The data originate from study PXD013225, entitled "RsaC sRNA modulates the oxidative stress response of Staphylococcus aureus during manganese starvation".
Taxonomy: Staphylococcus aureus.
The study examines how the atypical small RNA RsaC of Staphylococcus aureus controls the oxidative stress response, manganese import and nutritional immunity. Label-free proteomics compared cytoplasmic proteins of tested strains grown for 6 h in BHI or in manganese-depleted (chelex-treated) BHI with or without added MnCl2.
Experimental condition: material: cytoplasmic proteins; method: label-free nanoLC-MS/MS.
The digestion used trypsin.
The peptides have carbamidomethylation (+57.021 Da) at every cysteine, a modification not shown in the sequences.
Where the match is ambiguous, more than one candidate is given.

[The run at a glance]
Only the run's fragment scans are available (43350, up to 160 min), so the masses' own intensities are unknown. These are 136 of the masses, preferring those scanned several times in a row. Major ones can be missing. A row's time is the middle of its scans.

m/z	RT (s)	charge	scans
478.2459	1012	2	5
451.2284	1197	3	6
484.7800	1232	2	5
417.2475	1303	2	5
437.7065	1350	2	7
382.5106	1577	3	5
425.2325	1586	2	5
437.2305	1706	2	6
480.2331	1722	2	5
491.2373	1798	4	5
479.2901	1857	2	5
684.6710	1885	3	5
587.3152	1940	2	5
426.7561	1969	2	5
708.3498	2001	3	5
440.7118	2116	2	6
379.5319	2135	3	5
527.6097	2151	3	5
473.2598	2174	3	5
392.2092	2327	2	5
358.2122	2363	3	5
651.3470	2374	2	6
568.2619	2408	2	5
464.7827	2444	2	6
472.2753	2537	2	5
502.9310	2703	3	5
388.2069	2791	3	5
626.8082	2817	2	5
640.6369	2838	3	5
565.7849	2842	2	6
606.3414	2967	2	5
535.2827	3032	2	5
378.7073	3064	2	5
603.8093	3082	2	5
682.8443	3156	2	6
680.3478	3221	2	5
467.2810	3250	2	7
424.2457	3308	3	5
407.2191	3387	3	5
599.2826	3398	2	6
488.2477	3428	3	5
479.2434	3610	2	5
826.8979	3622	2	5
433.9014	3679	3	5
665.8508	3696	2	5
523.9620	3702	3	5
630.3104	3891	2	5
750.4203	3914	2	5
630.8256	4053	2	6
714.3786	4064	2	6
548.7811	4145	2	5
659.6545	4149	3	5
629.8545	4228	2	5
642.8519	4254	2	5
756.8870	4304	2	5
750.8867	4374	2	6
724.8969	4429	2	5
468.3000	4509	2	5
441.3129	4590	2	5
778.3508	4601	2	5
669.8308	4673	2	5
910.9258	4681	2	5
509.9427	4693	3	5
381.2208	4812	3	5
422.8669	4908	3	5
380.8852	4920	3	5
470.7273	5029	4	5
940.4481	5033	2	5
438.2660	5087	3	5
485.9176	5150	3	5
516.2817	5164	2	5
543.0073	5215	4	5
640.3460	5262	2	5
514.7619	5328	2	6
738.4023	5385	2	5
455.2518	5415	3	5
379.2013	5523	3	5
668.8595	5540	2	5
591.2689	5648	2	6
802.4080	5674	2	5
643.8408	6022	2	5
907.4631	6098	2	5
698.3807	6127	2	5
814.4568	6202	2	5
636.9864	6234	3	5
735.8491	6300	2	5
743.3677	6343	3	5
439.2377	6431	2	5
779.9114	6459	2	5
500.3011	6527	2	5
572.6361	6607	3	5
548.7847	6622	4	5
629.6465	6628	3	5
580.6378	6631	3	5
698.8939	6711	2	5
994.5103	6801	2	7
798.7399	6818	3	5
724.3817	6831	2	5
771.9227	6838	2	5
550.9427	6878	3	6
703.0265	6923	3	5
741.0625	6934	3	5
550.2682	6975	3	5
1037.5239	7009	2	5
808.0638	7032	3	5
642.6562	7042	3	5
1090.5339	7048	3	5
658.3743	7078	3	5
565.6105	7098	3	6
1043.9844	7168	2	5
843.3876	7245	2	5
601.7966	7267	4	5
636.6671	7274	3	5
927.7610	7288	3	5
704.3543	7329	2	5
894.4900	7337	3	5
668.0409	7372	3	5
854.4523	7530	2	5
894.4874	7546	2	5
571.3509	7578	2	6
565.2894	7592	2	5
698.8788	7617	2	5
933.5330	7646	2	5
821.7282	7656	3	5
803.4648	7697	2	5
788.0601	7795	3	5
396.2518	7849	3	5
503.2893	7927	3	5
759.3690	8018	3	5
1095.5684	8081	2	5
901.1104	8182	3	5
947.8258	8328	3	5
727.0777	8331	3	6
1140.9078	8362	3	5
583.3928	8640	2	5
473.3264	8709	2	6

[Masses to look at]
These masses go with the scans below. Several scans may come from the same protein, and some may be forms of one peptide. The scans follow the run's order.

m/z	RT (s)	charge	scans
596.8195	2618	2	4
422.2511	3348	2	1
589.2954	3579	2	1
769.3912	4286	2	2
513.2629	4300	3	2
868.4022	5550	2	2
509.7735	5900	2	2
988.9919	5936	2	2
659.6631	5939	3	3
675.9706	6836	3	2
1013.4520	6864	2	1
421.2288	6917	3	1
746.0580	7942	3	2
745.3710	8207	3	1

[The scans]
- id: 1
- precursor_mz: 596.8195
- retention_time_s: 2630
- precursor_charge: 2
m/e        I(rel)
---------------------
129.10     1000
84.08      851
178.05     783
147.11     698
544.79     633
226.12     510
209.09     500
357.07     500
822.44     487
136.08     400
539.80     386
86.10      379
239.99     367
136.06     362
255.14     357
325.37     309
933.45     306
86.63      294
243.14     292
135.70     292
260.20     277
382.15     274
Matches:
1. NKQEQAAYIK 90%
From: DNA repair protein Rad50 (EQ90_10465, A0A2C9TJZ8)
Interpreted peaks: 84.08 [Imm-K-NH3], 86.10 [Imm-L/I], 129.10 [y1-H2O], 136.08 [Imm-Y], 147.11 [y1], 226.12 [b2-NH3], 243.14 [b2], 260.20 [y2], 539.80 [y9++], 822.44 [y7], 933.45 [b8]

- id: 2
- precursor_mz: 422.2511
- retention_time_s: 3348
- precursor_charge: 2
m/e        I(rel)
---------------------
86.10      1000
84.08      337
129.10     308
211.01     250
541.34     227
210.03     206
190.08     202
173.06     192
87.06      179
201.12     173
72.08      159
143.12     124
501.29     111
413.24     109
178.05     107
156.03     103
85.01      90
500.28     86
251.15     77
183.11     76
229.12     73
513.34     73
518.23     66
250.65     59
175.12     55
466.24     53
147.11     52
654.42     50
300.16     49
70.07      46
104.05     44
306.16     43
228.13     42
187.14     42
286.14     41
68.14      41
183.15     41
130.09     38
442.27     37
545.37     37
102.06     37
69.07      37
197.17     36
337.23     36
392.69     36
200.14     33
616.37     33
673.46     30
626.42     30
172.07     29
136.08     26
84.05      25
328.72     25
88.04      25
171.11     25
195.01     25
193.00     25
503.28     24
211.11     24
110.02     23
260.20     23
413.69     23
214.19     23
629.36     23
Matches:
1. KIAEVING 90%
From: D-alanine--D-alanyl carrier protein ligase (dltA, P0C397)
Interpreted peaks: 72.08 [Imm-V], 84.05 [Imm-E-H2O], 84.08 [Imm-K-NH3], 86.10 [Imm-L/I], 87.06 [Imm-N], 102.06 [Imm-E], 172.07 [y2-H2O], 173.06 [y2-NH3], 190.08 [y2], 214.19 [a2], 286.14 [y3-NH3], 300.16 [internal AEV], 413.24 [precursor-H2O++], 442.27 [b4], 513.34 [a5], 541.34 [b5], 626.42 [a6], 654.42 [b6]

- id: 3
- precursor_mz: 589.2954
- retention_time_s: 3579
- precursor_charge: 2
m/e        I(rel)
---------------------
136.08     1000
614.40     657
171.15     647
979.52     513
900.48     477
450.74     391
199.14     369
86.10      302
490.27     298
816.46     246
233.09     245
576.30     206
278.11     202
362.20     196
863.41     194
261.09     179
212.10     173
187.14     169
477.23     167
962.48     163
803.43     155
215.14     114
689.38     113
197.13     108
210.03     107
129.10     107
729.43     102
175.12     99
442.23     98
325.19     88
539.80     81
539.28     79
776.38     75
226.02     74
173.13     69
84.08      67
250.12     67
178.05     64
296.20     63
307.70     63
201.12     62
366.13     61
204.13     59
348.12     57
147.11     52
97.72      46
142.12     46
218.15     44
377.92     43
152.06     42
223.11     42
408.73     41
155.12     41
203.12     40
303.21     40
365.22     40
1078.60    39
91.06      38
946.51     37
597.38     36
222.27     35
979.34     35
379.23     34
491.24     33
Matches:
1. YNPNIVDGTGK 99%
From: Peptidase C39-like domain-containing protein (G0X55_07130, A0A6G4QMS0)
Interpreted peaks: 84.08 [Imm-K-NH3], 86.10 [Imm-L/I], 129.10 [y1-H2O], 136.08 [Imm-Y], 147.11 [y1], 204.13 [y2], 250.12 [a2], 261.09 [b2-NH3], 278.11 [b2], 325.19 [internal PNI], 362.20 [y4], 442.23 [y9-NH3++], 450.74 [y9++], 477.23 [y5], 539.28 [internal PNIVD], 576.30 [y6], 689.38 [y7], 803.43 [y8], 900.48 [y9]
Likely interfering peptide: VVYSDPTLKR (2+, m/z 589.33): 175.12 [y1], 199.14 [b2], 303.21 [y2], 614.40 [y5], 729.43 [y6], 816.46 [y7], 979.52 [y8], 1078.60 [y9]

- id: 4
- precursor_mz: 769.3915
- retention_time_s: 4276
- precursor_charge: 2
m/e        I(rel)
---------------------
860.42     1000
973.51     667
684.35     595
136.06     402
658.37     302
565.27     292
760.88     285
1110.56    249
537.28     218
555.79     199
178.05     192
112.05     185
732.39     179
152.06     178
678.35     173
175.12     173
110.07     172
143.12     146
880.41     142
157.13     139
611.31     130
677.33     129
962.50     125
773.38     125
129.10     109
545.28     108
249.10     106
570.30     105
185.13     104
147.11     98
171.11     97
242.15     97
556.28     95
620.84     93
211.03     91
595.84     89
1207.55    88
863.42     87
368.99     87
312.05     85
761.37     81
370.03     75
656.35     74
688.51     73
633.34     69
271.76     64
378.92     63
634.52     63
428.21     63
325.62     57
Matches:
1. ALDQHISDLNQQR 99%
From: DNA repair protein Rad50 (EQ90_10465, A0A2C9TJZ8)
Interpreted peaks: 110.07 [Imm-H], 157.13 [a2], 175.12 [y1], 185.13 [b2], 428.21 [b4], 537.28 [a5], 545.28 [y4], 555.79 [y9++], 565.27 [b5], 611.31 [y10-NH3++], 658.37 [y5], 677.33 [y11++], 678.35 [b6], 760.88 [precursor-NH3++], 773.38 [y6], 860.42 [y7], 880.41 [b8], 973.51 [y8], 1110.56 [y9]

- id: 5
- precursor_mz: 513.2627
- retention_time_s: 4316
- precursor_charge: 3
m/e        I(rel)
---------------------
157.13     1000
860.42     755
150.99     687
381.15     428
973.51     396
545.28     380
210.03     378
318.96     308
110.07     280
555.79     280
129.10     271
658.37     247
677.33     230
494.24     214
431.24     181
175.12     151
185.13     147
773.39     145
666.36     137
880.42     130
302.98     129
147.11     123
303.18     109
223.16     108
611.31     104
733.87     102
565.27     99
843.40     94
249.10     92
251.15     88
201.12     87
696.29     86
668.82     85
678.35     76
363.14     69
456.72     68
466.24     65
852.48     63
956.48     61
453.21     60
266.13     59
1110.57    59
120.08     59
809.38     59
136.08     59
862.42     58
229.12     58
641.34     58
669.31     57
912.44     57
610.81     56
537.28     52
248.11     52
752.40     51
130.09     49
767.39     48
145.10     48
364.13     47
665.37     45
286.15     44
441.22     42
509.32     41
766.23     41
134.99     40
Same neutral mass as scan 4, in a different charge state. The peaks in common include that scan's y4, y5, y6, y7, y8, y9, y9++ and y11++.
Matches:
1. ALDQHISDLNQQR 99%
From: DNA repair protein Rad50 (EQ90_10465, A0A2C9TJZ8)
Interpreted peaks: 110.07 [Imm-H], 157.13 [a2], 175.12 [y1], 185.13 [b2], 201.12 [internal IS], 223.16 [internal HI-CO], 229.12 [internal LD], 251.15 [internal HI], 266.13 [internal QH], 286.15 [y2-NH3], 303.18 [y2], 381.15 [internal DQH], 431.24 [y3], 453.21 [internal HISD], 466.24 [internal QHIS], 494.24 [internal LDQH], 537.28 [a5], 545.28 [y4], 555.79 [y9++], 565.27 [b5], 610.81 [y10-H2O++], 611.31 [y10-NH3++], 641.34 [y5-NH3], 658.37 [y5], 668.82 [y11-NH3++], 677.33 [y11++], 733.87 [y12++], 773.39 [y6], 843.40 [y7-NH3], 860.42 [y7], 880.42 [b8], 956.48 [y8-NH3], 973.51 [y8], 1110.57 [y9]

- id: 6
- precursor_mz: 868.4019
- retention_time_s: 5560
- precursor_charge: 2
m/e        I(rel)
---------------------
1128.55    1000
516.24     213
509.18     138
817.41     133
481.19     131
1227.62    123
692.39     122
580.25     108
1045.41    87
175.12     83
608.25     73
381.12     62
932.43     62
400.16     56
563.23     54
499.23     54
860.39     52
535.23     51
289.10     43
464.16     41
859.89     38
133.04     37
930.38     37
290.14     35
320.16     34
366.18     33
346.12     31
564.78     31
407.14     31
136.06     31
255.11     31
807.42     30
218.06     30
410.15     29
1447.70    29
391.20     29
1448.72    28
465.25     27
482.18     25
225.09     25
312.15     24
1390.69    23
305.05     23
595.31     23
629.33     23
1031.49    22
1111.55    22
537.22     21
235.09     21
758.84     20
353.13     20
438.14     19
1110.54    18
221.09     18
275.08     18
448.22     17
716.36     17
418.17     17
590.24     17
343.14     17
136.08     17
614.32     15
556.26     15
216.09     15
Matches:
1. AGCGYVPVDTSIPEDR 99%
From: D-alanine--D-alanyl carrier protein ligase (dltA, P0C397)
Interpreted peaks: 133.04 [Imm-C(cam)], 136.08 [Imm-Y], 175.12 [y1], 218.06 [internal GC], 275.08 [internal GCG], 289.10 [b3], 290.14 [y2], 312.15 [internal PVD], 320.16 [internal GYV], 346.12 [b4], 381.12 [internal CGY], 438.14 [internal GCGY], 481.19 [a5], 509.18 [b5], 516.24 [y4], 564.78 [y10++], 580.25 [a6], 590.24 [b6-H2O], 608.25 [b6], 614.32 [y11++], 629.33 [y5], 716.36 [y6], 817.41 [y7], 859.89 [precursor-NH3++], 860.39 [precursor-NH3++ isotope], 932.43 [y8], 1031.49 [y9], 1110.54 [y10-H2O], 1111.55 [y10-H2O isotope], 1128.55 [y10], 1227.62 [y11], 1390.69 [y12], 1447.70 [y13]
Likely interfering peptide: YGPHTMAGDDPTRYR (2+, m/z 868.90): 221.09 [b2], 556.26 [b5], 692.39 [y5], 807.42 [y6], 930.38 [b9], 1045.41 [b10]

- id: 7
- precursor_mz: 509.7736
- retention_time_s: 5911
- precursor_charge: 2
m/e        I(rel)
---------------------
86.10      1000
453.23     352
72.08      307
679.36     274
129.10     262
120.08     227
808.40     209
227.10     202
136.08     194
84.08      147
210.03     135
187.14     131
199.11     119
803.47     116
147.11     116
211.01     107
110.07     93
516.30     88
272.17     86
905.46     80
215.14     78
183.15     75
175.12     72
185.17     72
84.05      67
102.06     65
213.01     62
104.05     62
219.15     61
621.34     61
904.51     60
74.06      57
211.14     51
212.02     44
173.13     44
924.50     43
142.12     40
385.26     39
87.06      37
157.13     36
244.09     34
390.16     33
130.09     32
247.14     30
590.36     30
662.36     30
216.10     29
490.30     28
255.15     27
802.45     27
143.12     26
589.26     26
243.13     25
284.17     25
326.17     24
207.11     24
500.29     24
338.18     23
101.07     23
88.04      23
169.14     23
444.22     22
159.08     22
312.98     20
Matches:
1. LPEYMIPR 99%
From: D-alanine--D-alanyl carrier protein ligase (dltA, P0C397)
Interpreted peaks: 84.05 [Imm-E-H2O], 86.10 [Imm-L/I], 102.06 [Imm-E], 104.05 [Imm-M], 136.08 [Imm-Y], 175.12 [y1], 183.15 [a2], 199.11 [internal PE-CO], 211.14 [b2], 227.10 [internal PE], 255.15 [y2-NH3], 272.17 [y2], 385.26 [y3], 444.22 [y7-H2O++], 453.23 [y7++], 516.30 [y4], 679.36 [y5], 808.40 [y6], 905.46 [y7]

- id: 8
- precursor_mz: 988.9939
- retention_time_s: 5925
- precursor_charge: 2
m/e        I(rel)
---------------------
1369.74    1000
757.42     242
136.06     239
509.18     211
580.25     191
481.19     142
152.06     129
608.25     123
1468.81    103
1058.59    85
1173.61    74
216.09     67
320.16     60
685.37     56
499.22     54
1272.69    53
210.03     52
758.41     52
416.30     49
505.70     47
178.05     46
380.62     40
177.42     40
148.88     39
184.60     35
Against scan 6, the neutral mass is about 241.18 Da heavier. Shared peaks include that scan's b5 and b6. Moved by the same mass: scan 6's y1 to 416.30 (y3 here), y4 to 757.42 (y6 here), y7 to 1058.59 (y9 here), y8 to 1173.61 (y10 here), y9 to 1272.69 (y11 here).
Matches:
1. AGCGYVPVDTSIPEDRIK 90%
From: D-alanine--D-alanyl carrier protein ligase (dltA, P0C397)
Interpreted peaks: 416.30 [y3], 481.19 [a5], 509.18 [b5], 580.25 [a6], 608.25 [b6], 685.37 [y12++], 757.42 [y6], 1058.59 [y9], 1173.61 [y10], 1272.69 [y11], 1369.74 [y12], 1468.81 [y13]

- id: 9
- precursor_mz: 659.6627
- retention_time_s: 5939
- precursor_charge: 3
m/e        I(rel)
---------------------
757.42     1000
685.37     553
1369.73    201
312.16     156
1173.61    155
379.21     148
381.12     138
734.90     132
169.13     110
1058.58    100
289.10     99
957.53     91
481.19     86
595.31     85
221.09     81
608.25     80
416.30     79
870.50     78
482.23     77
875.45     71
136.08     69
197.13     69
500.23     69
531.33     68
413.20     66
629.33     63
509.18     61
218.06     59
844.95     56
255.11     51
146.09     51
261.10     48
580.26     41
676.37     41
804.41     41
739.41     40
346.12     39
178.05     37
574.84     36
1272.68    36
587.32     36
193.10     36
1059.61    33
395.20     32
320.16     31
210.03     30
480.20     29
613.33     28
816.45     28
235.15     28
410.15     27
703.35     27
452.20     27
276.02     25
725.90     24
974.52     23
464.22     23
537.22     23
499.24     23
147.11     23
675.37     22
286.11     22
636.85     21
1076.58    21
The same neutral mass as scan 8, in a different charge state and at about the same time. Recurring here: scan 8's b6, y3, y6, y9, y10, y11, y12 and y12++.
Matches:
1. AGCGYVPVDTSIPEDRIK 99%
From: D-alanine--D-alanyl carrier protein ligase (dltA, P0C397)
Interpreted peaks: 136.08 [Imm-Y], 147.11 [y1], 169.13 [internal VP-CO], 193.10 [internal GY-CO], 197.13 [internal VP], 218.06 [internal GC], 221.09 [internal GY], 261.10 [a3], 289.10 [b3], 312.16 [internal PVD], 320.16 [internal GYV], 346.12 [b4], 379.21 [y6++], 381.12 [internal CGY], 413.20 [internal PVDT], 416.30 [y3], 481.19 [a5], 500.23 [internal PVDTS], 509.18 [b5], 531.33 [y4], 580.26 [a6], 587.32 [y10++], 608.25 [b6], 685.37 [y12++], 725.90 [y13-H2O++], 734.90 [y13++], 739.41 [y6-H2O], 757.42 [y6], 844.95 [y15++], 870.50 [y7], 957.53 [y8], 1058.58 [y9], 1173.61 [y10], 1272.68 [y11], 1369.73 [y12]

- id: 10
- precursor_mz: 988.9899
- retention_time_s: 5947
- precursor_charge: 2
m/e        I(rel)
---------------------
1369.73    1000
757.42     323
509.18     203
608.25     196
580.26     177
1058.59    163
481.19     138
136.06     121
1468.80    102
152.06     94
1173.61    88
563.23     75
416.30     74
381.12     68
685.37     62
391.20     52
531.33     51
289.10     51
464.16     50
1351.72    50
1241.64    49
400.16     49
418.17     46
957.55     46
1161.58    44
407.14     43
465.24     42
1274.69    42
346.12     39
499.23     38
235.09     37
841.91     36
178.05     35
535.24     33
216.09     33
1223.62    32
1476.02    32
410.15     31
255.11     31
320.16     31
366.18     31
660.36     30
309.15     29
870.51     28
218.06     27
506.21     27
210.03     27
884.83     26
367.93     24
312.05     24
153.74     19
Same neutral mass as scan 9, at another charge and at about the same time. The peaks in common include scan 9's y4, y6, y7, y8, y9, y10, y12 and y12++.
Matches:
1. AGCGYVPVDTSIPEDRIK 99%
From: D-alanine--D-alanyl carrier protein ligase (dltA, P0C397)
Interpreted peaks: 218.06 [internal GC], 289.10 [b3], 320.16 [internal GYV], 346.12 [b4], 381.12 [internal CGY], 416.30 [y3], 481.19 [a5], 509.18 [b5], 531.33 [y4], 580.26 [a6], 608.25 [b6], 660.36 [y5], 685.37 [y12++], 757.42 [y6], 870.51 [y7], 957.55 [y8], 1058.59 [y9], 1173.61 [y10], 1351.72 [y12-H2O], 1369.73 [y12], 1468.80 [y13]

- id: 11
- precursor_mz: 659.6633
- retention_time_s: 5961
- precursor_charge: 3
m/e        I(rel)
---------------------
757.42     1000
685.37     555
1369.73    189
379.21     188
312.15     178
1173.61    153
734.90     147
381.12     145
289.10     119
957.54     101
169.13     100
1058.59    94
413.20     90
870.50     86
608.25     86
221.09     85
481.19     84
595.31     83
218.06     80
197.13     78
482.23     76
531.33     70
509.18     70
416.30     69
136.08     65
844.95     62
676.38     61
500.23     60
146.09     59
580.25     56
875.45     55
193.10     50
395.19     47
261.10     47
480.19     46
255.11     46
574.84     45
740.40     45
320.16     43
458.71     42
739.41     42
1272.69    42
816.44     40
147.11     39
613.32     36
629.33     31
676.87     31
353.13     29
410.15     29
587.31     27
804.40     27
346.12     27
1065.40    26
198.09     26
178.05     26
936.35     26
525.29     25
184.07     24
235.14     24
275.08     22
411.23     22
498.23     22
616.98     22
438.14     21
The same precursor as scan 9 and at about the same time. Shared peaks include that scan's y9, y10, y10++, y11, y12, y12++, y13++ and y15++.
Matches:
1. AGCGYVPVDTSIPEDRIK 99%
From: D-alanine--D-alanyl carrier protein ligase (dltA, P0C397)
Interpreted peaks: 136.08 [Imm-Y], 147.11 [y1], 169.13 [internal VP-CO], 193.10 [internal GY-CO], 197.13 [internal VP], 218.06 [internal GC], 221.09 [internal GY], 261.10 [a3], 275.08 [internal GCG], 289.10 [b3], 312.15 [internal PVD], 320.16 [internal GYV], 346.12 [b4], 379.21 [y6++], 381.12 [internal CGY], 413.20 [internal PVDT], 416.30 [y3], 438.14 [internal GCGY], 480.19 [internal CGYV], 481.19 [a5], 498.23 [internal PEDR], 500.23 [internal PVDTS], 509.18 [b5], 531.33 [y4], 580.25 [a6], 587.31 [y10++], 608.25 [b6], 613.32 [internal PVDTSI], 616.98 [y16+++], 685.37 [y12++], 734.90 [y13++], 739.41 [y6-H2O], 757.42 [y6], 816.44 [y14++], 844.95 [y15++], 870.50 [y7], 957.54 [y8], 1058.59 [y9], 1173.61 [y10], 1272.69 [y11], 1369.73 [y12]

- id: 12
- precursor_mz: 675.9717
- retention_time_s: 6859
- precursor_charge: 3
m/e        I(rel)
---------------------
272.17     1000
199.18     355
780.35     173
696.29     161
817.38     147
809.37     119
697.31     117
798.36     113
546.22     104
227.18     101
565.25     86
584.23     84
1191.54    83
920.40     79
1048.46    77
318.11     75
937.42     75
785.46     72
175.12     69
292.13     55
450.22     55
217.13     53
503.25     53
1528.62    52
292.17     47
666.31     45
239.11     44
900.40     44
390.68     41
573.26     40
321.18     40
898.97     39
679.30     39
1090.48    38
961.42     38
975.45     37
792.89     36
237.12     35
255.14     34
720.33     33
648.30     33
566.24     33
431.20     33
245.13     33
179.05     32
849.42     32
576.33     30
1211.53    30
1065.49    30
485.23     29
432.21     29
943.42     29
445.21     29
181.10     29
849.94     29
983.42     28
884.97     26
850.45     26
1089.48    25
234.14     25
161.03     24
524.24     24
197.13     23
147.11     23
Matches:
1. HTTDELTYQQLMDESSK 99%
From: D-alanine--D-alanyl carrier protein ligase (dltA, P0C397)
Interpreted peaks: 147.11 [y1], 234.14 [y2], 239.11 [b2], 321.18 [y3], 390.68 [b7-H2O++], 432.21 [y4-H2O], 450.22 [y4], 524.24 [y9-H2O++], 565.25 [y5], 584.23 [b5], 679.30 [b6-H2O], 696.29 [y6], 697.31 [b6], 780.35 [b7-H2O], 798.36 [b7], 809.37 [y7], 920.40 [y8-NH3], 937.42 [y8], 943.42 [b8-H2O], 961.42 [b8], 1048.46 [y9-NH3], 1065.49 [y9], 1089.48 [b9], 1211.53 [y10-NH3]

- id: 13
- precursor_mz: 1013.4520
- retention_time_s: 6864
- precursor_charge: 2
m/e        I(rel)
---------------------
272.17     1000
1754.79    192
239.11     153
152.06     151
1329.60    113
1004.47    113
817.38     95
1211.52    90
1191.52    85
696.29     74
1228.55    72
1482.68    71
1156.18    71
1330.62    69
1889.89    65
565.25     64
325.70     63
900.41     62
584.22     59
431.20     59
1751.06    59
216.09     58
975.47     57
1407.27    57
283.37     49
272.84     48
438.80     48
Same neutral mass as scan 12, at another charge and at about the same time. The peaks in common include scan 12's b2, b5, y5 and y6.
Matches:
1. HTTDELTYQQLMDESSK 90%
From: D-alanine--D-alanyl carrier protein ligase (dltA, P0C397)
Interpreted peaks: 239.11 [b2], 565.25 [y5], 584.22 [b5], 696.29 [y6], 1211.52 [y10-NH3], 1228.55 [y10], 1329.60 [y11], 1330.62 [b11]

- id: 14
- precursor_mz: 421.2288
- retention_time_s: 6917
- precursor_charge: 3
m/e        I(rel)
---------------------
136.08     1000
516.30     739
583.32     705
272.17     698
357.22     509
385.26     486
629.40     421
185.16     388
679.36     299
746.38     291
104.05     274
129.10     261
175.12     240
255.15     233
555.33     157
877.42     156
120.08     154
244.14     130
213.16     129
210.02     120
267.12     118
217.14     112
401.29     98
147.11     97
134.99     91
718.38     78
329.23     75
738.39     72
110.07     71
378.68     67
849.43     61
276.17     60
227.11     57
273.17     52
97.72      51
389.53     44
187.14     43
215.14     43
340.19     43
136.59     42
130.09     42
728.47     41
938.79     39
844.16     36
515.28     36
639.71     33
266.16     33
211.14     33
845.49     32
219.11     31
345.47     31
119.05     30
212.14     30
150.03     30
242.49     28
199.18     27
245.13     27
Compared with scan 7, the neutral mass is about 243.13 Da heavier. The peaks in common include scan 7's y1, y2, y3, y4 and y5.
Matches:
1. SRLPEYMIPR 99%
From: D-alanine--D-alanyl carrier protein ligase (dltA, P0C397)
Interpreted peaks: 104.05 [Imm-M], 136.08 [Imm-Y], 136.59 [y2++], 175.12 [y1], 211.14 [internal LP], 217.14 [internal MI-CO], 227.11 [b2-NH3], 244.14 [b2], 245.13 [internal MI], 255.15 [y2-NH3], 272.17 [y2], 329.23 [a3], 340.19 [y5++], 357.22 [b3], 385.26 [y3], 516.30 [y4], 555.33 [a5], 583.32 [b5], 679.36 [y5], 746.38 [b6], 849.43 [a7], 877.42 [b7]

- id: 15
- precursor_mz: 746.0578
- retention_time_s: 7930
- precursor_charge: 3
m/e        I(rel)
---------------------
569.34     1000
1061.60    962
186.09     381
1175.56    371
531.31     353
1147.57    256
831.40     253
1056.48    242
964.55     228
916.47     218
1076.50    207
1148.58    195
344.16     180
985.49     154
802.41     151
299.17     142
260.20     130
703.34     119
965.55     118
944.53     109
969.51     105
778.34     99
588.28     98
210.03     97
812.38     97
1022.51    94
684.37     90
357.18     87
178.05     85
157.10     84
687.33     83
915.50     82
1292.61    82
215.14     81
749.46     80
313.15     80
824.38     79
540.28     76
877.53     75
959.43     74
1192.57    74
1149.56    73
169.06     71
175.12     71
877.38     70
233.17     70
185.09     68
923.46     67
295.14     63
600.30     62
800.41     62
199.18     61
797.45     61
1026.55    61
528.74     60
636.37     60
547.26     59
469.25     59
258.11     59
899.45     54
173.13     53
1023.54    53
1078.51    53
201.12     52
Matches:
1. ANIAQRFDCVPSQLNYVIK 99%
From: Transcriptional regulator CtsR (ctsR, Q99W81)
Interpreted peaks: 169.06 [b2-NH3], 186.09 [b2], 260.20 [y2], 295.14 [internal PSQ-H2O], 299.17 [b3], 313.15 [internal PSQ], 531.31 [y9++], 540.28 [internal PSQLN], 547.26 [internal QRFD], 588.28 [b10++], 636.37 [y5], 703.34 [internal PSQLNY], 749.46 [y6], 899.45 [b8-NH3], 916.47 [b8], 964.55 [y8], 969.51 [y16++], 1061.60 [y9], 1076.50 [b9], 1147.57 [a10], 1175.56 [b10]

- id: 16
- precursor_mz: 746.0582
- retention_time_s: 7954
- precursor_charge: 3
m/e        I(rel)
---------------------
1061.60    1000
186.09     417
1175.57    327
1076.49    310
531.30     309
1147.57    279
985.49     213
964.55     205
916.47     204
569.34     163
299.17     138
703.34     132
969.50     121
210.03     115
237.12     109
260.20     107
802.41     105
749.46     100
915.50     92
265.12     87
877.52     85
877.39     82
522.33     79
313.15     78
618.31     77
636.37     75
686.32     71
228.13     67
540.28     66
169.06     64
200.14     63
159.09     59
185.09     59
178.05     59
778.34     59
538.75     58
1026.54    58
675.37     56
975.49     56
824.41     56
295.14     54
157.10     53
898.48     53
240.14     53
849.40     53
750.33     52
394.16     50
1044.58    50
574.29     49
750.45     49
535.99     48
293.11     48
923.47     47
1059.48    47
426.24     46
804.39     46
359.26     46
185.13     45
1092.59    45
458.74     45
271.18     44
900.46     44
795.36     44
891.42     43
The same precursor as scan 15 and at about the same time. Shared peaks include that scan's b10, y2, y5, y6, y8, y9, y9++ and y16++.
Matches:
1. ANIAQRFDCVPSQLNYVIK 99%
From: Transcriptional regulator CtsR (ctsR, Q99W81)
Interpreted peaks: 157.10 [internal PS-CO], 169.06 [b2-NH3], 185.09 [internal PS], 185.13 [internal IA], 186.09 [b2], 200.14 [internal NI-CO], 228.13 [internal NI], 260.20 [y2], 271.18 [a3], 295.14 [internal PSQ-H2O], 299.17 [b3], 313.15 [internal PSQ], 359.26 [y3], 426.24 [internal PSQL], 458.74 [b8++], 522.33 [y4], 531.30 [y9++], 538.75 [b9++], 540.28 [internal PSQLN], 636.37 [y5], 703.34 [internal PSQLNY], 749.46 [y6], 849.40 [b15-NH3++], 877.52 [y7], 916.47 [b8], 964.55 [y8], 969.50 [y16++], 1044.58 [y9-NH3], 1059.48 [b9-NH3], 1061.60 [y9], 1076.49 [b9], 1147.57 [a10], 1175.57 [b10]

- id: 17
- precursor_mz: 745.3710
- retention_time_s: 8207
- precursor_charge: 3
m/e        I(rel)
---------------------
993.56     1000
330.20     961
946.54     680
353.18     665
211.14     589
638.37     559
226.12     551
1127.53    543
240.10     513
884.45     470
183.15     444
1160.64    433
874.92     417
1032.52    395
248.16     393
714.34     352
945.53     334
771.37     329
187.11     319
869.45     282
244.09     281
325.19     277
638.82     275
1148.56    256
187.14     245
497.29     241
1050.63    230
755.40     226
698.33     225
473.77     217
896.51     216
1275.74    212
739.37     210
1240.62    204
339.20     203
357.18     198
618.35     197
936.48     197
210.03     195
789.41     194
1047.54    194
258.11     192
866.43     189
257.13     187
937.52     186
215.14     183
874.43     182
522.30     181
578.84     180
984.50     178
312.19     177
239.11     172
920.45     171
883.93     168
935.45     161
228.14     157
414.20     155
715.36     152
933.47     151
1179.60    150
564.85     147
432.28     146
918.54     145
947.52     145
Matches:
1. QQLVQELDTFYNHAEAVTK 90%
From: DNA repair protein Rad50 (EQ90_10465, A0A2C9TJZ8)
Interpreted peaks: 239.11 [b2-H2O], 240.10 [b2-NH3], 248.16 [y2], 257.13 [b2], 330.20 [y3-NH3], 353.18 [b3-NH3], 357.18 [internal VQE], 618.35 [y6], 698.33 [y12++], 739.37 [precursor-H2O+++], 755.40 [y7], 869.45 [y8], 874.43 [y15-H2O++], 874.92 [y15-NH3++], 935.45 [b16-H2O++], 936.48 [b8-H2O], 1032.52 [y9], 1179.60 [y10]

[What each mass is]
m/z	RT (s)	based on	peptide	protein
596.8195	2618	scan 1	NKQEQAAYIK	DNA repair protein Rad50 (A0A2C9TJZ8)
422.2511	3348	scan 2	KIAEVING	dltA
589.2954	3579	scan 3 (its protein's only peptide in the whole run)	YNPNIVDGTGK	Peptidase C39-like domain-containing protein (A0A6G4QMS0) (rests on one peptide)
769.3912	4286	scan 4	ALDQHISDLNQQR	DNA repair protein Rad50 (A0A2C9TJZ8)
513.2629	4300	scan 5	ALDQHISDLNQQR	DNA repair protein Rad50 (A0A2C9TJZ8)
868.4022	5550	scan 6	AGCGYVPVDTSIPEDR	dltA
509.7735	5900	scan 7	LPEYMIPR	dltA
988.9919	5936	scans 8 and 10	AGCGYVPVDTSIPEDRIK	dltA
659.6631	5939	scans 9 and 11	AGCGYVPVDTSIPEDRIK	dltA
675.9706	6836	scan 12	HTTDELTYQQLMDESSK	dltA
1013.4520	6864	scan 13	HTTDELTYQQLMDESSK	dltA
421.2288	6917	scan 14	SRLPEYMIPR	dltA
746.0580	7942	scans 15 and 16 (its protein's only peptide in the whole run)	ANIAQRFDCVPSQLNYVIK	ctsR (rests on one peptide)
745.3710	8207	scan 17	QQLVQELDTFYNHAEAVTK	DNA repair protein Rad50 (A0A2C9TJZ8)

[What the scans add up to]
- Scans 1, 4, 5 and 17: 3 peptides of DNA repair protein Rad50 (EQ90_10465, A0A2C9TJZ8). These scans cover residues 379-388 and 616-647 of its 978 residues.
- Scans 2, 6, 7, 8, 9, 10, 11, 12, 13 and 14: 6 peptides of D-alanine--D-alanyl carrier protein ligase (dltA, P0C397). These scans cover residues 23-39, 71-88, 449-458 and 478-485 of its 485 residues.